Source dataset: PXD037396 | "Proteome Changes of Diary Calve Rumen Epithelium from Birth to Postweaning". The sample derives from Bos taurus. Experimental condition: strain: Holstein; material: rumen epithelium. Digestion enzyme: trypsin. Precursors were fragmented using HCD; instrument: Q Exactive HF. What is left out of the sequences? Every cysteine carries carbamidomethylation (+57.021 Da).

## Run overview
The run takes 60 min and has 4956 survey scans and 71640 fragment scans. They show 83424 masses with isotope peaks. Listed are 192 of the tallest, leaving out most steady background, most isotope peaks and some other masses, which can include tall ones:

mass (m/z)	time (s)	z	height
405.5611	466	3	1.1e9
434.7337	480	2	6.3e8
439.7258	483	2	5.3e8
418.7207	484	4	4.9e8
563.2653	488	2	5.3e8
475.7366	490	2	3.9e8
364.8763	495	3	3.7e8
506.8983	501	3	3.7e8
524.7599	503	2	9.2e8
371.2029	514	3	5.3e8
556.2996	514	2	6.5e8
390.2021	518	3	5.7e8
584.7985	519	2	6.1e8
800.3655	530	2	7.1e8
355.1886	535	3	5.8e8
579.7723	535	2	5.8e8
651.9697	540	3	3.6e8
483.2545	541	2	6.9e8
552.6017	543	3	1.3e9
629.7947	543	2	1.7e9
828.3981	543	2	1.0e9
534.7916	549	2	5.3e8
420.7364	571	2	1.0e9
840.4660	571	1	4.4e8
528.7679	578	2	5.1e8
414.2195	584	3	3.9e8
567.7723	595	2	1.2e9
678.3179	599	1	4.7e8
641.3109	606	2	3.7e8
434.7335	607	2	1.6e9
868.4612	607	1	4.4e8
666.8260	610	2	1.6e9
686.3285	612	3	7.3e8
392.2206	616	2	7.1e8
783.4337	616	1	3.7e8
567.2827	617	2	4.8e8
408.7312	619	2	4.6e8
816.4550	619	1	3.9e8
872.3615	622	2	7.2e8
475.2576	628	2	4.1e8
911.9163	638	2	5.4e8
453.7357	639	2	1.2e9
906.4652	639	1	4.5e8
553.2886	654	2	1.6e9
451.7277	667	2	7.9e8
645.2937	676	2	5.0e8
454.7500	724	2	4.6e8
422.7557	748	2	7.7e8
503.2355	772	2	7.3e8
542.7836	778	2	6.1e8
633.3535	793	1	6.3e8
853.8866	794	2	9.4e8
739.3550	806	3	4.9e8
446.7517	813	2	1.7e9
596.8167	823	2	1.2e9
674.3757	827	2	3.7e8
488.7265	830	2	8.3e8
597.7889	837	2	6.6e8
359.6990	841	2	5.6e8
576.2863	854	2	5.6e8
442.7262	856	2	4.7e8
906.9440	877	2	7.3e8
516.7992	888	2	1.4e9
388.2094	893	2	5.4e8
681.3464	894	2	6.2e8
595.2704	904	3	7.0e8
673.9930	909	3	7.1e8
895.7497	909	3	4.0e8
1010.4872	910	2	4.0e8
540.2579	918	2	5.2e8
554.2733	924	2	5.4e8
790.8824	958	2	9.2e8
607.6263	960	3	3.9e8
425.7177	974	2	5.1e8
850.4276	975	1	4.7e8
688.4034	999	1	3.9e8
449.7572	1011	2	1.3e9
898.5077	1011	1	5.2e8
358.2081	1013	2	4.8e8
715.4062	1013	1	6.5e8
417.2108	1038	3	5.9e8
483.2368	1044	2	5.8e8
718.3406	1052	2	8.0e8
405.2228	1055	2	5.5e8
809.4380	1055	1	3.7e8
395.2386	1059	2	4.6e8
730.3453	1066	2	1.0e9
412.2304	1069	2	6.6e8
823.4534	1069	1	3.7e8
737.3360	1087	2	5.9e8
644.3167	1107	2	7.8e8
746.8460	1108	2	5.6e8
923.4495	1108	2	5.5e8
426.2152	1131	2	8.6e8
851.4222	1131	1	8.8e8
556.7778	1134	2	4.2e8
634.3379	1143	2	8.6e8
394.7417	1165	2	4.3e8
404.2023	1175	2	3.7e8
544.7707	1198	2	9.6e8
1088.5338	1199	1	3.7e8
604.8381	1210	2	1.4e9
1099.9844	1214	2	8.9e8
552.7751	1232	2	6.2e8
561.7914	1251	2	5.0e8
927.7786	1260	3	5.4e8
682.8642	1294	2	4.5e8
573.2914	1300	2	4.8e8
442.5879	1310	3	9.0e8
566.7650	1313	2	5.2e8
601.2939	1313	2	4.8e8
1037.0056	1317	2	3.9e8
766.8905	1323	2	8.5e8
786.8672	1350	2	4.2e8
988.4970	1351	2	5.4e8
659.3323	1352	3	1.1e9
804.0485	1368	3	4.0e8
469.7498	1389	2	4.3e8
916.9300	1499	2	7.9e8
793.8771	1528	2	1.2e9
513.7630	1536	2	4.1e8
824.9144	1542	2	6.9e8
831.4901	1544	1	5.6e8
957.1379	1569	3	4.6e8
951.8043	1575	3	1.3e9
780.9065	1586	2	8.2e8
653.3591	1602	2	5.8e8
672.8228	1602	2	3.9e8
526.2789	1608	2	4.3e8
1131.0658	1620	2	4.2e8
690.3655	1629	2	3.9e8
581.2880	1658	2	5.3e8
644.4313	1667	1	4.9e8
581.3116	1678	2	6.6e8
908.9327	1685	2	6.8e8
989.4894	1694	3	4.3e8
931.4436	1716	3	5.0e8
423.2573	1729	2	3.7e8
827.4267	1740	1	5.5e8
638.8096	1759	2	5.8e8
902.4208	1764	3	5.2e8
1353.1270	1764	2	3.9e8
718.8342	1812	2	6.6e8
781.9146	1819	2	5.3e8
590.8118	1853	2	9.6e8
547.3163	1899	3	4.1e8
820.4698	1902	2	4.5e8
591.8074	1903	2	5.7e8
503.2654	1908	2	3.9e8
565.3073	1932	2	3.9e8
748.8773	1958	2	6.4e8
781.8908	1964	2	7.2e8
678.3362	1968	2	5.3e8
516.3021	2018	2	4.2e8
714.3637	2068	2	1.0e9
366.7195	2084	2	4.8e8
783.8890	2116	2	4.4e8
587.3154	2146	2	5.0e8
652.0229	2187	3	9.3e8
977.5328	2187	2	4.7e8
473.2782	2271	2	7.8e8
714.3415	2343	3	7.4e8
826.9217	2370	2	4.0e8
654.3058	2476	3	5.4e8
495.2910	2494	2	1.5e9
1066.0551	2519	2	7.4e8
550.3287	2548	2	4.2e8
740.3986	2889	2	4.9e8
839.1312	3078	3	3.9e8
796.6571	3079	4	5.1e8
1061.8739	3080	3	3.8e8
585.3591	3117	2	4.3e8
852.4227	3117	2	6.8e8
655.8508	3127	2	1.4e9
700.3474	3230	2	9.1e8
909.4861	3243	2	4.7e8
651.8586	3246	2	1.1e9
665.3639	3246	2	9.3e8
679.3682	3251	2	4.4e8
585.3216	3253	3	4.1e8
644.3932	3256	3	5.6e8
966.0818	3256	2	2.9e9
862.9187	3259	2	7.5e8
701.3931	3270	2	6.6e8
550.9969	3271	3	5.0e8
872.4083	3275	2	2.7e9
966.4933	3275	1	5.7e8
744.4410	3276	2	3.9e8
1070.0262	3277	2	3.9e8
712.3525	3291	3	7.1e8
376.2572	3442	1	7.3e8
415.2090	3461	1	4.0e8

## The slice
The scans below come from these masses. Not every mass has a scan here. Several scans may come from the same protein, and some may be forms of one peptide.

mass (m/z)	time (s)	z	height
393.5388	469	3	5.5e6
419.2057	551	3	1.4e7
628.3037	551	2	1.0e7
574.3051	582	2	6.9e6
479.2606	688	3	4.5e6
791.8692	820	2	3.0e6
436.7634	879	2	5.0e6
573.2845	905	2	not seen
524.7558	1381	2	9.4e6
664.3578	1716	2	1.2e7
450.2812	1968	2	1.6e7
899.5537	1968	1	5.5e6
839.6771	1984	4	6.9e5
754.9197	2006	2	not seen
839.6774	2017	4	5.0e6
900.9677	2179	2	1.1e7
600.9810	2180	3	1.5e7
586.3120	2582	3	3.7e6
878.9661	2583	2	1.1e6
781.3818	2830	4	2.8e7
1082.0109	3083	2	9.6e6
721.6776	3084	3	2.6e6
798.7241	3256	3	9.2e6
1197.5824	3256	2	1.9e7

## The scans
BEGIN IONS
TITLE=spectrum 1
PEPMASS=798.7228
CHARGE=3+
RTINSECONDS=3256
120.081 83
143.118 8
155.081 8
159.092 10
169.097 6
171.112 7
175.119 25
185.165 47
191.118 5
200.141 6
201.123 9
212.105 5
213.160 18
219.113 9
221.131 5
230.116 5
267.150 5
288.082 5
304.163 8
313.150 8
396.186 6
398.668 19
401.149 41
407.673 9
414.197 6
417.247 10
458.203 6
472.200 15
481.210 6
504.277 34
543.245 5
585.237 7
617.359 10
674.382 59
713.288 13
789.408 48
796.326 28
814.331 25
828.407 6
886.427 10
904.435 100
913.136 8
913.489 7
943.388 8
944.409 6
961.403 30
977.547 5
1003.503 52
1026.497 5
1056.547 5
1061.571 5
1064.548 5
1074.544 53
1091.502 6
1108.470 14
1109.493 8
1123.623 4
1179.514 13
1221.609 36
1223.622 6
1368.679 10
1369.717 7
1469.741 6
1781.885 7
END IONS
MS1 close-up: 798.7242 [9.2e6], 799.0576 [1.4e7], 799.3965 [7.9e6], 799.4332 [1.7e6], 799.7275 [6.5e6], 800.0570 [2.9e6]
Matched peaks:
175.119 y1
304.163 y2
417.247 y3
504.277 y4
617.359 y5
674.382 y6
789.408 y7
904.435 y8
1003.503 y9
1074.544 y10
1221.609 y11
1368.679 y12
1469.741 y13
1781.885 y16
1091.502 y20^2+
213.160 b2
1026.497 b10
886.427 y8-H2O
185.165 a2
143.118 internal-AV-CO
155.081 internal-PG
171.112 internal-AV
191.118 internal-FA-CO
201.123 internal-LS
219.113 internal-FA
288.082 internal-DDG
313.150 internal-PSQ
401.149 internal-PGMD
414.197 internal-PSQT
585.237 internal-PGMDPS
120.081 imm F
Interpretation: LVPGMDPSQTFFAVDDGLSLER
Certainty: firm
Next best: -
From: Collagen alpha-1(VII) chain (COL7A1, A0AAA9TK71)

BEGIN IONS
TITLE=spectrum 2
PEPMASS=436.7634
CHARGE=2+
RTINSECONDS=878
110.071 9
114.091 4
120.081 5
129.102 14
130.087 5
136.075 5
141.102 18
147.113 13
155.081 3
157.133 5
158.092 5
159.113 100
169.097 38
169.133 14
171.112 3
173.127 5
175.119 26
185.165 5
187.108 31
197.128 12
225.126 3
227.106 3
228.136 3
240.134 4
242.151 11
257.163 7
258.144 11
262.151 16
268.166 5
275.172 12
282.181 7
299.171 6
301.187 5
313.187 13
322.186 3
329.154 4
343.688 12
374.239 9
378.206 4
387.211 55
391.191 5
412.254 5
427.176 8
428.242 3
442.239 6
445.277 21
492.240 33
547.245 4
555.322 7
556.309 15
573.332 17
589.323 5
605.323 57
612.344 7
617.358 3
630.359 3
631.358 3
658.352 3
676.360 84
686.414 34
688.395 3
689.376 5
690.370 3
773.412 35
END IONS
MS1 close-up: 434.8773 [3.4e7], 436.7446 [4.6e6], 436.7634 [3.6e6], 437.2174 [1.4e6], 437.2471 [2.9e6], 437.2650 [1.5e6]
Matched peaks:
147.113 y1
275.172 y2
374.239 y3
445.277 y4
573.332 y5
686.414 y6
187.108 b2
428.242 b4
129.102 y1-H2O
130.087 y1-NH3
258.144 y2-NH3
556.309 y5-NH3
169.097 b2-H2O
282.181 b3-H2O
159.113 a2
299.171 internal-QAV
313.187 internal-IQA
412.254 internal-VIQA
Interpretation: SVIQAVQK
Certainty: good
Next best: -
From: Isoform 2 of Reticulon-3 (RTN3, Q08D83-2) (or a close relative)

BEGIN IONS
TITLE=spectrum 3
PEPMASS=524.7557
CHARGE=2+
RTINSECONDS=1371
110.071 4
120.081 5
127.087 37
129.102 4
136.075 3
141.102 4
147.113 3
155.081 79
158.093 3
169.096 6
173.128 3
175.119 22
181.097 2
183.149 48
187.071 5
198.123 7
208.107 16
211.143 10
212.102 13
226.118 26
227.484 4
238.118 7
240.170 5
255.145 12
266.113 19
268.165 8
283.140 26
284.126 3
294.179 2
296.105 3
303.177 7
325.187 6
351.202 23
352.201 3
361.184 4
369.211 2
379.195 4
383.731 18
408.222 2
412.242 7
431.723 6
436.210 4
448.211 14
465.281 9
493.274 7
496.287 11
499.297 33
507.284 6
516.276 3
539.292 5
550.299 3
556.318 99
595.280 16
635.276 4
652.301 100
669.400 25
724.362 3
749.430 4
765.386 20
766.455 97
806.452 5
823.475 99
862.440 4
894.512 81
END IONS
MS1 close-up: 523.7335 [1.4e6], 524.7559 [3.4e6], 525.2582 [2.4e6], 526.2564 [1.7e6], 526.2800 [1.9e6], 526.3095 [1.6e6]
Matched peaks:
175.119 y1
361.184 y3
448.211 y4
595.280 y5
652.301 y6
765.386 y7
862.440 y8
431.723 y8^2+
187.071 b2
284.126 b3
158.093 y1-NH3
635.276 y6-NH3
266.113 b3-H2O
379.195 b4-H2O
436.210 b5-H2O
268.165 internal-GPI
325.187 internal-GPIG
120.081 imm F
Interpretation: EGPIGFSGER
Certainty: firm
Next best: -
From: Collagen alpha-1(VII) chain (COL7A1, A0AAA9TK71)

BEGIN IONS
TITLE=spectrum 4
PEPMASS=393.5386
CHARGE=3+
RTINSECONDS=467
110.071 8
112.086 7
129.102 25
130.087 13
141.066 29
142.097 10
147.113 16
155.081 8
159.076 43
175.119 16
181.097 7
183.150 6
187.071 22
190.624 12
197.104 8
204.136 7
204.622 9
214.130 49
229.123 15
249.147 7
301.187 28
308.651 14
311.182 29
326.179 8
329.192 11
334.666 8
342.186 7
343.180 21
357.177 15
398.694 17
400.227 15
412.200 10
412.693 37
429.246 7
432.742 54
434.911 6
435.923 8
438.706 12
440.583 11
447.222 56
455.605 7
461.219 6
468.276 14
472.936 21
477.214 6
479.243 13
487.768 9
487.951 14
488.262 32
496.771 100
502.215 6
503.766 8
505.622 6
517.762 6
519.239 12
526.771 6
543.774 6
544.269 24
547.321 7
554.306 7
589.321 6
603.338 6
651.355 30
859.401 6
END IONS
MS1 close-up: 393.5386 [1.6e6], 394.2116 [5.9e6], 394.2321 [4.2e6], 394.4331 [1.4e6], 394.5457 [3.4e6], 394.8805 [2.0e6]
Matched peaks:
175.119 y1
329.192 y3
400.227 y4
249.147 y5^2+
554.306 y6
651.355 y7
326.179 y7^2+
432.742 y9^2+
496.771 y10^2+
187.071 b2
311.182 y3-H2O
488.262 y10-NH3^2+
159.076 a2
342.186 internal-QGR
112.086 imm R-NH3
Interpretation: GEQGRPGPAGPR
Certainty: firm
Next best: -
From: Collagen alpha-1(VII) chain (COL7A1, A0AAA9TK71)

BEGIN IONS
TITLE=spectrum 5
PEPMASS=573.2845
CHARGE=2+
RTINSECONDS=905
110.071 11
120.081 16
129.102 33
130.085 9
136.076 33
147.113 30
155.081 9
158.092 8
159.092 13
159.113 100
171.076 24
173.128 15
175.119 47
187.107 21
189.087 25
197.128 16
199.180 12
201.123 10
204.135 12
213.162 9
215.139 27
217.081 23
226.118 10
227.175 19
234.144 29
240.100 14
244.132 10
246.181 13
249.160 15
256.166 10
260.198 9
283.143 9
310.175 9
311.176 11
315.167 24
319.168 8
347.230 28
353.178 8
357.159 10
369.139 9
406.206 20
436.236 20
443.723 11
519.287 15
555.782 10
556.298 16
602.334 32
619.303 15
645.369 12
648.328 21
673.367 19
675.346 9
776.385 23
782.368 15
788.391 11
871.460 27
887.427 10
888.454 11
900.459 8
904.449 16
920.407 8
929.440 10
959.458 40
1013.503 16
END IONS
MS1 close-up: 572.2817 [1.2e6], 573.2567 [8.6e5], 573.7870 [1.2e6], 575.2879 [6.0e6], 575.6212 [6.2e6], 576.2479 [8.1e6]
Matched peaks:
147.113 y1
246.181 y2
602.334 y5
673.367 y6
788.391 y7
959.458 y9
187.107 b2
244.132 b3
129.102 y1-H2O
130.085 y1-NH3
226.118 b3-H2O
159.113 a2
357.159 internal-PCV
Interpretation: SVGNDAPCVVK
Certainty: firm
Next best: -
From: Serine/threonine-protein kinase VRK1 (VRK1, Q32PI1)

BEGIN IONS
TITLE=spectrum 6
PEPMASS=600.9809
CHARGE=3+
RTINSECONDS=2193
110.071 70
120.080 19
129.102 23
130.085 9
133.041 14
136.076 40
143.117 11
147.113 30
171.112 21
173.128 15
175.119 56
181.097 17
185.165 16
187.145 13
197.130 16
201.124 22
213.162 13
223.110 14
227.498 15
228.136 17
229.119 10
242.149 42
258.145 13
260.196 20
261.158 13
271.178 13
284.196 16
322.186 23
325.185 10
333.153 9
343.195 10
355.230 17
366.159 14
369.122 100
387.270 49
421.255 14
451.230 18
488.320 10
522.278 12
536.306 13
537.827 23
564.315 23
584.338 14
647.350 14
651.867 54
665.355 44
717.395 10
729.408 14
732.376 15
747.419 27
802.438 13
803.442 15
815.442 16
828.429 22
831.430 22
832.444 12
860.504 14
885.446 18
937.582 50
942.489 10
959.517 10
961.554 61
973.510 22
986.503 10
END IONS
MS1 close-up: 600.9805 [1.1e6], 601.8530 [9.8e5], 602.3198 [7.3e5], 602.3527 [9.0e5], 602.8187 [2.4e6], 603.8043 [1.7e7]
Matched peaks:
175.119 y1
322.186 y2
451.230 y3
564.315 y4
665.355 y5
828.429 y6
885.446 y7
986.503 y8
213.162 b2
284.196 b3
421.255 b4
647.350 b6
815.442 b8
973.510 b10
185.165 a2
110.071 imm H
120.080 imm F
136.076 imm Y
Interpretation: LVAHPEPATGYTLEFR
Certainty: firm
Next best: -
From: Fascin (FSCN1, Q3MHK9)
Further peaks fit a co-eluting peptide: IQTLSAIDTIK [z=2] - y1 147.113, b2 242.149, y2 260.196, b3 343.195, y7 747.419, y8 860.504, y9 961.554

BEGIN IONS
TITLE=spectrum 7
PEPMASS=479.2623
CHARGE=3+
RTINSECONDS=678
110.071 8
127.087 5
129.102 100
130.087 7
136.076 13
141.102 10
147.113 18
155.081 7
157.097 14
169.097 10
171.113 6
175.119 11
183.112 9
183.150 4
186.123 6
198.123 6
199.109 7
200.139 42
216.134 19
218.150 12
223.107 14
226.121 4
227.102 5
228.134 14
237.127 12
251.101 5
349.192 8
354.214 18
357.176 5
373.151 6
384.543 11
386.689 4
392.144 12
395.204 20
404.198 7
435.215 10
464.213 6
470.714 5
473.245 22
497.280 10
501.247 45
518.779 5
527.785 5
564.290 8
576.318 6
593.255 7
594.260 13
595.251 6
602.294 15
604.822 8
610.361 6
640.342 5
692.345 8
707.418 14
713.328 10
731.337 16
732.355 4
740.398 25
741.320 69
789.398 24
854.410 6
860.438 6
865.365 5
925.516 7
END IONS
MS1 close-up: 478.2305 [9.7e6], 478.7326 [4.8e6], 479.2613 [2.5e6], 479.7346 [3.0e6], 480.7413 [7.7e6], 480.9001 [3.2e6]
Matched peaks:
175.119 y1
473.245 y4
237.127 y4^2+
740.398 y7
925.516 y9
527.785 y10^2+
604.822 y12^2+
640.342 y13^2+
157.097 b2
228.134 b3
136.076 y2-NH3^2+
518.779 y10-H2O^2+
129.102 a2
200.139 a3
Interpretation: GVAGPEGKPGLQGP[Oxidation]R
Certainty: fair
Next best: GVAGPEGKP[Oxidation]GLQGPR - speculative
The site of the modification is ambiguous.
From: Collagen alpha-1(VII) chain (COL7A1, A0AAA9TK71), if the peptide is right

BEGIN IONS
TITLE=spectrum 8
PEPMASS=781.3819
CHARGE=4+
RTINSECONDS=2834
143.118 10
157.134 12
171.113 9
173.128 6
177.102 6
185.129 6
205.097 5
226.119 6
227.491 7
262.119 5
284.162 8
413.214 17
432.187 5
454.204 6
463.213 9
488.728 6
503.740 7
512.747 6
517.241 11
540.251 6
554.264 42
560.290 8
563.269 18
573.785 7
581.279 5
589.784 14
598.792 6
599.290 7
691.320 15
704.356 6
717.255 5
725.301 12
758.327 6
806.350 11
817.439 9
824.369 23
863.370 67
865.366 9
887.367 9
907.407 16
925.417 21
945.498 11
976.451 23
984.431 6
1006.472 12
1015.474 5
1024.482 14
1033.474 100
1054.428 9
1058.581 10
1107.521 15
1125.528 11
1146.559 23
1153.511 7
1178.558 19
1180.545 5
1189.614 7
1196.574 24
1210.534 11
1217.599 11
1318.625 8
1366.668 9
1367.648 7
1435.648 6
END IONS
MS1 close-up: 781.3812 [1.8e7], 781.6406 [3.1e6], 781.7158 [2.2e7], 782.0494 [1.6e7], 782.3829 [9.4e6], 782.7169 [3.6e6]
Matched peaks:
984.431 y8
1210.534 y10
1435.648 y12
171.113 b2
824.369 y14-NH3^2+
143.118 a2
Interpretation: AVSSLAAALCQTALTTQPQPEPCSVHCPK
Certainty: tentative
Next best: -
From: Collagen alpha-1(VII) chain (COL7A1, A0AAA9TK71), if the peptide is right
Further peaks fit a co-eluting peptide: ALCNHEVTVTAIGIGDMFHEK [z=3] - b2 185.129, y3 413.214, y5 691.320, b6 725.301, y6 806.350, y7 863.370, b8 925.417, y8 976.451, b9 1024.482, y9 1033.474, b10 1125.528, y10 1146.559, b11 1196.574, y11 1217.599

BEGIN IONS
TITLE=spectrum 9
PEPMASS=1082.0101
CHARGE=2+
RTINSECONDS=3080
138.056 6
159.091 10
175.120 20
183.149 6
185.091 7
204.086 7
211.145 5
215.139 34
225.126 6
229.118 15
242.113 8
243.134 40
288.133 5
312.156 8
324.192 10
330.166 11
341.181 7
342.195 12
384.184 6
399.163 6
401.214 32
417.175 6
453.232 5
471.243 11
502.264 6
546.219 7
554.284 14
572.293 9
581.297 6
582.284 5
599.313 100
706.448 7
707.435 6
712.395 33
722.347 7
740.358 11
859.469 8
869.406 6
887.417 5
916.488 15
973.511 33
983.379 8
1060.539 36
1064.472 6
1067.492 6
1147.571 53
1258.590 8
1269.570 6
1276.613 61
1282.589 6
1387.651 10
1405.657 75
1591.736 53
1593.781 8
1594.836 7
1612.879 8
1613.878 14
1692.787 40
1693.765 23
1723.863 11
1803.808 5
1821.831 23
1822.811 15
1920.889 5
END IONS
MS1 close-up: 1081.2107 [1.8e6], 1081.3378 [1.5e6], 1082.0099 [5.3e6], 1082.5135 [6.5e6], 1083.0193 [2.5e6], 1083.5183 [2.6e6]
Matched peaks:
175.120 y1
401.214 y3
502.264 y4
599.313 y5
712.395 y6
859.469 y7
916.488 y8
973.511 y9
1060.539 y10
1147.571 y11
1276.613 y12
1405.657 y13
1591.736 y14
1692.787 y15
1821.831 y16
1920.889 y17
243.134 b2
471.243 b4
572.293 b5
887.417 b7
384.184 y3-NH3
581.297 y5-H2O
582.284 y5-NH3
1258.590 y12-H2O
1387.651 y13-H2O
1803.808 y16-H2O
225.126 b2-H2O
324.192 b3-H2O
453.232 b4-H2O
554.284 b5-H2O
740.358 b6-H2O
869.406 b7-H2O
215.139 a2
183.149 internal-LP-CO
211.145 internal-LP
229.118 internal-VE
288.133 internal-TW
312.156 internal-VET-H2O
330.166 internal-VET
399.163 internal-ETW-H2O
417.175 internal-ETW
546.219 internal-ETWE
159.091 imm W
Interpretation: EIVETWEESSGGFLPTPER
Certainty: firm
Next best: -
From: Collagen alpha-1(VII) chain (COL7A1, A0AAA9TK71)

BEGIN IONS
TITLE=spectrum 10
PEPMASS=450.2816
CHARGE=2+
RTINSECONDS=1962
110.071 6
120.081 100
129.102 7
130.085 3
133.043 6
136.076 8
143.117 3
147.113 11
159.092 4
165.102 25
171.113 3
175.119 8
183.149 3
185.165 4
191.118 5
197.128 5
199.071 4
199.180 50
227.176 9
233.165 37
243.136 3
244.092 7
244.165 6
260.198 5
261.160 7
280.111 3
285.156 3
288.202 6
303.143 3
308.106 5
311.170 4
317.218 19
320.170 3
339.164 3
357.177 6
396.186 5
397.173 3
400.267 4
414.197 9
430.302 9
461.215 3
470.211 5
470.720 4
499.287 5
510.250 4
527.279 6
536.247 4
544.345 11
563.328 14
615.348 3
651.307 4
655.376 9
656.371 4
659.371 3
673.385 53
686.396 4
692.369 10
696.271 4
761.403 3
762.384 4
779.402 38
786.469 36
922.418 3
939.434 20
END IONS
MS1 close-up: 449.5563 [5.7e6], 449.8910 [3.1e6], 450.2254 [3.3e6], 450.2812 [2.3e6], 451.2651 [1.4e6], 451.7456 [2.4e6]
Matched peaks:
147.113 y1
260.198 y2
317.218 y3
430.302 y4
544.345 y5
673.385 y6
786.469 y7
227.176 b2
129.102 y1-H2O
130.085 y1-NH3
655.376 y6-H2O
199.180 a2
285.156 internal-NIG
339.164 internal-LEN-H2O
357.177 internal-LEN
414.197 internal-ENIG
Interpretation: LLENIGIK
Certainty: firm
Next best: -
From: Collagen alpha-1(VII) chain (COL7A1, A0AAA9TK71)

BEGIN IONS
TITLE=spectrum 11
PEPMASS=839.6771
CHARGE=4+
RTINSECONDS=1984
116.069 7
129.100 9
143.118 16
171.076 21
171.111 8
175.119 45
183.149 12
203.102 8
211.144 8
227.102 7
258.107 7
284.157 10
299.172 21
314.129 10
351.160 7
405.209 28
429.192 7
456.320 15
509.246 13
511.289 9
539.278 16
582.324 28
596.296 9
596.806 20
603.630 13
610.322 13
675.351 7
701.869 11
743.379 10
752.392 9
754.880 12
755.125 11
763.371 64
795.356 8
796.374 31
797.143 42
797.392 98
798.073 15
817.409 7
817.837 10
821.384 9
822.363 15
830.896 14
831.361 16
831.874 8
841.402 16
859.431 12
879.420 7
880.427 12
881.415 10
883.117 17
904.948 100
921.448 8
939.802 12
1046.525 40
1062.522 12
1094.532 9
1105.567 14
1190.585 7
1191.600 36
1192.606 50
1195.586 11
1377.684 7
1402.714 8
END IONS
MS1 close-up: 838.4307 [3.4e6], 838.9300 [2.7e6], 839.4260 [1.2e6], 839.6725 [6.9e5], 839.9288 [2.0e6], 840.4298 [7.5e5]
Matched peaks:
175.119 y1
763.371 y16^2+
509.246 y16^3+
904.948 y19^2+
603.630 y19^3+
1046.525 y22^2+
1195.586 y25^2+
797.392 y25^3+
883.117 y28^3+
939.802 y30^3+
1062.522 y34^3+
797.143 y34^4+
171.111 b2
284.157 b3
539.278 b6
596.296 b7
1377.684 b15
859.431 b19^2+
143.118 a2
171.076 internal-P[Oxidation]G
258.107 internal-AGE
299.172 internal-P[Oxidation]GK
Interpretation: GLP[Oxidation]GPTGLAGEP[Oxidation]GKP[Oxidation]GIP[Oxidation]GLP[Oxidation]GPAGSVGEAGRP[Oxidation]GER
Certainty: speculative
Next best: -
From: Collagen alpha-1(VII) chain (COL7A1, A0AAA9TK71), if the peptide is right

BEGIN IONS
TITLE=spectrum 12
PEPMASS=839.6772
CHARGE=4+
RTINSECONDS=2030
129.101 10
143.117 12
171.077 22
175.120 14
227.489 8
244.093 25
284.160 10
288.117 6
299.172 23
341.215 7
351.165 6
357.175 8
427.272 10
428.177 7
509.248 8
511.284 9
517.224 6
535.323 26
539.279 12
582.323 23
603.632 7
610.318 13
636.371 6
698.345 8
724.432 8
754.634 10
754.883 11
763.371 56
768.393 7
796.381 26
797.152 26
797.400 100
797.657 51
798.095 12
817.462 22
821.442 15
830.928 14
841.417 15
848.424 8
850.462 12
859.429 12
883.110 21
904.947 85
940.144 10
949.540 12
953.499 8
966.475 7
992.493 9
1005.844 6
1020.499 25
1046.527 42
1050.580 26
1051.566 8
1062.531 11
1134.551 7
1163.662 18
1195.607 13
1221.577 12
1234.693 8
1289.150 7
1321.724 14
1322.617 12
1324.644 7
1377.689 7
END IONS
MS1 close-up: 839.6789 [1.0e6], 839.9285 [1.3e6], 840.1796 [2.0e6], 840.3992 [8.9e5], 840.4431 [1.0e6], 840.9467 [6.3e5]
Matched peaks:
175.120 y1
763.371 y16^2+
509.248 y16^3+
848.424 y18^2+
904.947 y19^2+
603.632 y19^3+
1046.527 y22^2+
1195.607 y25^2+
797.400 y25^3+
883.110 y28^3+
1005.844 y32^3+
1062.531 y34^3+
797.152 y34^4+
284.160 b3
539.279 b6
966.475 b11
1377.689 b15
830.928 b18^2+
859.429 b19^2+
698.345 y15-NH3^2+
992.493 b22-NH3^2+
143.117 a2
511.284 a6
171.077 internal-P[Oxidation]G
299.172 internal-P[Oxidation]GK
357.175 internal-VGEA
582.323 internal-P[Oxidation]GKP[Oxidation]GI
Interpretation: GLP[Oxidation]GPTGLAGEP[Oxidation]GKP[Oxidation]GIP[Oxidation]GLP[Oxidation]GPAGSVGEAGRP[Oxidation]GER
Certainty: speculative
Next best: -
From: Collagen alpha-1(VII) chain (COL7A1, A0AAA9TK71), if the peptide is right

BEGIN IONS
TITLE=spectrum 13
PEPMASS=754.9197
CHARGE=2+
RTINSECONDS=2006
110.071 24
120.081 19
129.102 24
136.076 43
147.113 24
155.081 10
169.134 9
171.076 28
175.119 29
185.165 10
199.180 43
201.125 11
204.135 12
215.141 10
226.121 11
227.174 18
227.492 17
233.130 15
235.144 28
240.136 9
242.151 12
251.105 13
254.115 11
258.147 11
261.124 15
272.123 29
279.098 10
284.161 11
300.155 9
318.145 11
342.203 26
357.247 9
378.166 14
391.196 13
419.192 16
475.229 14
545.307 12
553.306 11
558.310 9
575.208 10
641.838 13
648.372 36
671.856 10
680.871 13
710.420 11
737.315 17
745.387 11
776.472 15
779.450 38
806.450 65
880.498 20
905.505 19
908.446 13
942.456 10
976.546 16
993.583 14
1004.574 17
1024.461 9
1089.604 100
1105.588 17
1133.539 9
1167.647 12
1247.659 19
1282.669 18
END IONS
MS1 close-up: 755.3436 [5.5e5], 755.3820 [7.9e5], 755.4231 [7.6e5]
Matched peaks:
147.113 y1
648.372 y5
776.472 y6
905.505 y7
1004.574 y8
1167.647 y9
1282.669 y10
641.838 y10^2+
227.174 b2
342.203 b3
129.102 y1-H2O
258.147 y2-NH3
199.180 a2
378.166 internal-DYV
136.076 imm Y
Interpretation: LLDYVEKPLYQK
Certainty: firm
Next best: -
From: Serine/threonine-protein kinase VRK1 (VRK1, Q32PI1)

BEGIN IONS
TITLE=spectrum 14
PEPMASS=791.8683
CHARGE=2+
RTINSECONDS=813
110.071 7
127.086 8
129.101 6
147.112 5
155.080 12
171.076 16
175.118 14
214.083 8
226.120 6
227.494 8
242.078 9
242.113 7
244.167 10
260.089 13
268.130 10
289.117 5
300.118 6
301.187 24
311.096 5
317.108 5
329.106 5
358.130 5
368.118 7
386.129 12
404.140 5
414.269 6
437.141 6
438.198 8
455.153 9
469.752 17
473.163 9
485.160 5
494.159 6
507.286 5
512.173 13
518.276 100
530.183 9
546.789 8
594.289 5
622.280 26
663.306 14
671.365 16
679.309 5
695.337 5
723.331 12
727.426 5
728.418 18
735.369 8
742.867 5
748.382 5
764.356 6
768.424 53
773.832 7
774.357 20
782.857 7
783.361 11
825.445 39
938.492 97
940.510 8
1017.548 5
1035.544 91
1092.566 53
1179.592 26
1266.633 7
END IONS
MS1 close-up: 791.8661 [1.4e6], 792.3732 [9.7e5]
Matched peaks:
147.112 y1
244.167 y2
301.187 y3
414.269 y4
671.365 y7
768.424 y8
825.445 y9
938.492 y10
469.752 y10^2+
1035.544 y11
518.276 y11^2+
1092.566 y12
546.789 y12^2+
1179.592 y13
1266.633 y14
260.089 b3
317.108 b4
404.140 b5
129.101 y1-H2O
242.078 b3-H2O
386.129 b5-H2O
473.163 b6-H2O
530.183 b7-H2O
782.857 precursor-H2O^2+
783.361 precursor-NH3^2+
127.086 internal-GP-CO
155.080 internal-GP
171.076 internal-P[Oxidation]G
242.113 internal-SGP
268.130 internal-GPP[Oxidation]
438.198 internal-P[Oxidation]GPP[Oxidation]G
Interpretation: GSDGSSGPP[Oxidation]GPP[Oxidation]GSIGPK
Certainty: fair
Next best: -
From: Collagen alpha-1(VII) chain (COL7A1, A0AAA9TK71), if the peptide is right

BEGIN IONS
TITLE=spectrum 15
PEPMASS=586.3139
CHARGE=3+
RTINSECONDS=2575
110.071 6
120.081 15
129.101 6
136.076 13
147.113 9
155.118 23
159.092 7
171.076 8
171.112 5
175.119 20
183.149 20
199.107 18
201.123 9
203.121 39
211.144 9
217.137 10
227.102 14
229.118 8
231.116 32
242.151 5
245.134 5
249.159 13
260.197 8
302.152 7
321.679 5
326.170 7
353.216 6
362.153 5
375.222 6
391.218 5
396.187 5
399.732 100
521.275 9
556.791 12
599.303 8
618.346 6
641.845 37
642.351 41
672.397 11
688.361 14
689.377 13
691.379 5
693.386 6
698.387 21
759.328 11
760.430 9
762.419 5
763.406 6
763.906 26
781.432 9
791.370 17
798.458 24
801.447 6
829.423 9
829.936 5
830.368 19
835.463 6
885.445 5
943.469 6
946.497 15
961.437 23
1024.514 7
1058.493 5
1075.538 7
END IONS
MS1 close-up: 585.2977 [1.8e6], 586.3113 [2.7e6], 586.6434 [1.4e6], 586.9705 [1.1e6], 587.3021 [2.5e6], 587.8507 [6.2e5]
Matched peaks:
175.119 y1
798.458 y6
399.732 y6^2+
521.275 y9^2+
556.791 y10^2+
641.845 y12^2+
698.387 y13^2+
763.906 y14^2+
829.423 y15^2+
231.116 b2
362.153 b3
781.432 y6-NH3
391.218 y6-NH3^2+
1024.514 y9-NH3
689.377 y13-H2O^2+
203.121 a2
171.112 internal-LG
199.107 internal-PE-CO
227.102 internal-PE
242.151 internal-QL
302.152 internal-MLG
642.351 y12^2+ 13C
Interpretation: VMMLGLAGADPEQLRR
Certainty: firm
Next best: -
From: Collagen alpha-1(VII) chain (COL7A1, A0AAA9TK71)

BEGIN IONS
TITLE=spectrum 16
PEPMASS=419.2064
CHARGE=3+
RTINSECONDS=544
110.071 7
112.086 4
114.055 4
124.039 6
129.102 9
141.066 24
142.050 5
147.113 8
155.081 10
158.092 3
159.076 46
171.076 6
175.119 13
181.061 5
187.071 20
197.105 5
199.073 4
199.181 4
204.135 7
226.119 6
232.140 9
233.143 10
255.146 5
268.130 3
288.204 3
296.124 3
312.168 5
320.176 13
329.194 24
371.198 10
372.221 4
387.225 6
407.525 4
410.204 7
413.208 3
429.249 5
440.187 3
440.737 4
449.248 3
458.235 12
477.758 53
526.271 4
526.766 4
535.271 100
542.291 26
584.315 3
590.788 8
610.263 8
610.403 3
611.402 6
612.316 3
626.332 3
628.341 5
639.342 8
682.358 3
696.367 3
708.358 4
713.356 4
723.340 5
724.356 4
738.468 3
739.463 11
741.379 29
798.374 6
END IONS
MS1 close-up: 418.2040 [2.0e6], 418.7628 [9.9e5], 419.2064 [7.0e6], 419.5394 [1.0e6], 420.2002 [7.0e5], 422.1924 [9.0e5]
Matched peaks:
175.119 y1
329.194 y3
458.235 y4
628.341 y6
371.198 y7^2+
449.248 y8^2+
477.758 y9^2+
535.271 y10^2+
187.071 b2
798.374 b8
158.092 y1-NH3
255.146 y2-NH3
312.168 y3-NH3
724.356 y7-NH3
440.737 y8-NH3^2+
526.271 y10-H2O^2+
590.788 y11-H2O^2+
610.263 b6-H2O
159.076 a2
155.081 internal-GP
171.076 internal-P[Oxidation]G
112.086 imm R-NH3
Interpretation: GEDGRP[Oxidation]GLEGPR
Certainty: good
Next best: -
From: Collagen alpha-1(VII) chain (COL7A1, A0AAA9TK71)

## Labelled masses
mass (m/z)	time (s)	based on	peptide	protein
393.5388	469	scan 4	GEQGRPGPAGPR	COL7A1
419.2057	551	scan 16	GEDGRP[Oxidation]GLEGPR	COL7A1
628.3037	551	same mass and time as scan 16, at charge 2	GEDGRP[Oxidation]GLEGPR	COL7A1
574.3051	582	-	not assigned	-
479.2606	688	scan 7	GVAGPEGKPGLQGP[Oxidation]R (uncertain)	COL7A1, if the peptide is right
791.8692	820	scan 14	GSDGSSGPP[Oxidation]GPP[Oxidation]GSIGPK (uncertain)	COL7A1, if the peptide is right
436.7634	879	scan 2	SVIQAVQK	RTN3 (or a close relative)
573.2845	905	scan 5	SVGNDAPCVVK	VRK1
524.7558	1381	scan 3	EGPIGFSGER	COL7A1
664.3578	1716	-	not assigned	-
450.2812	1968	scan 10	LLENIGIK	COL7A1
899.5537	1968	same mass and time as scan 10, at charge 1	LLENIGIK	COL7A1
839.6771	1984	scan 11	GLP[Oxidation]GPTGLAGEP[Oxidation]GKP[Oxidation]GIP[Oxidation]GLP[Oxidation]GPAGSVGEAGRP[Oxidation]GER (only a guess)	COL7A1, if the peptide is right
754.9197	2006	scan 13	LLDYVEKPLYQK	VRK1
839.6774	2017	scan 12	GLP[Oxidation]GPTGLAGEP[Oxidation]GKP[Oxidation]GIP[Oxidation]GLP[Oxidation]GPAGSVGEAGRP[Oxidation]GER (only a guess)	COL7A1, if the peptide is right
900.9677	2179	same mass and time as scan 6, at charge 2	LVAHPEPATGYTLEFR	FSCN1
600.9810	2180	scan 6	LVAHPEPATGYTLEFR	FSCN1
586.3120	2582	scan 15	VMMLGLAGADPEQLRR	COL7A1
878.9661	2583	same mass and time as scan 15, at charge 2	VMMLGLAGADPEQLRR	COL7A1
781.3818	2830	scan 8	AVSSLAAALCQTALTTQPQPEPCSVHCPK (uncertain)	COL7A1, if the peptide is right
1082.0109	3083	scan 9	EIVETWEESSGGFLPTPER	COL7A1
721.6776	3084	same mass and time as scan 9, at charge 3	EIVETWEESSGGFLPTPER	COL7A1
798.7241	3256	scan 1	LVPGMDPSQTFFAVDDGLSLER	COL7A1
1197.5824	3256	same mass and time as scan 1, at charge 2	LVPGMDPSQTFFAVDDGLSLER	COL7A1

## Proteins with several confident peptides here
- Scans 1, 3, 4, 9, 10, 15 and 16: 7 peptides of Collagen alpha-1(VII) chain (COL7A1, A0AAA9TK71). These scans cover residues 1184-1221, 1935-1942, 1948-1966, 1983-1992, 2468-2479 and 2753-2764 of its 2930 residues. Scans 7, 8, 11, 12 and 14 may belong here too.
- Scans 5 and 13: 2 peptides of Serine/threonine-protein kinase VRK1 (VRK1, Q32PI1). These scans cover residues 61-71 and 308-319 of its 396 residues.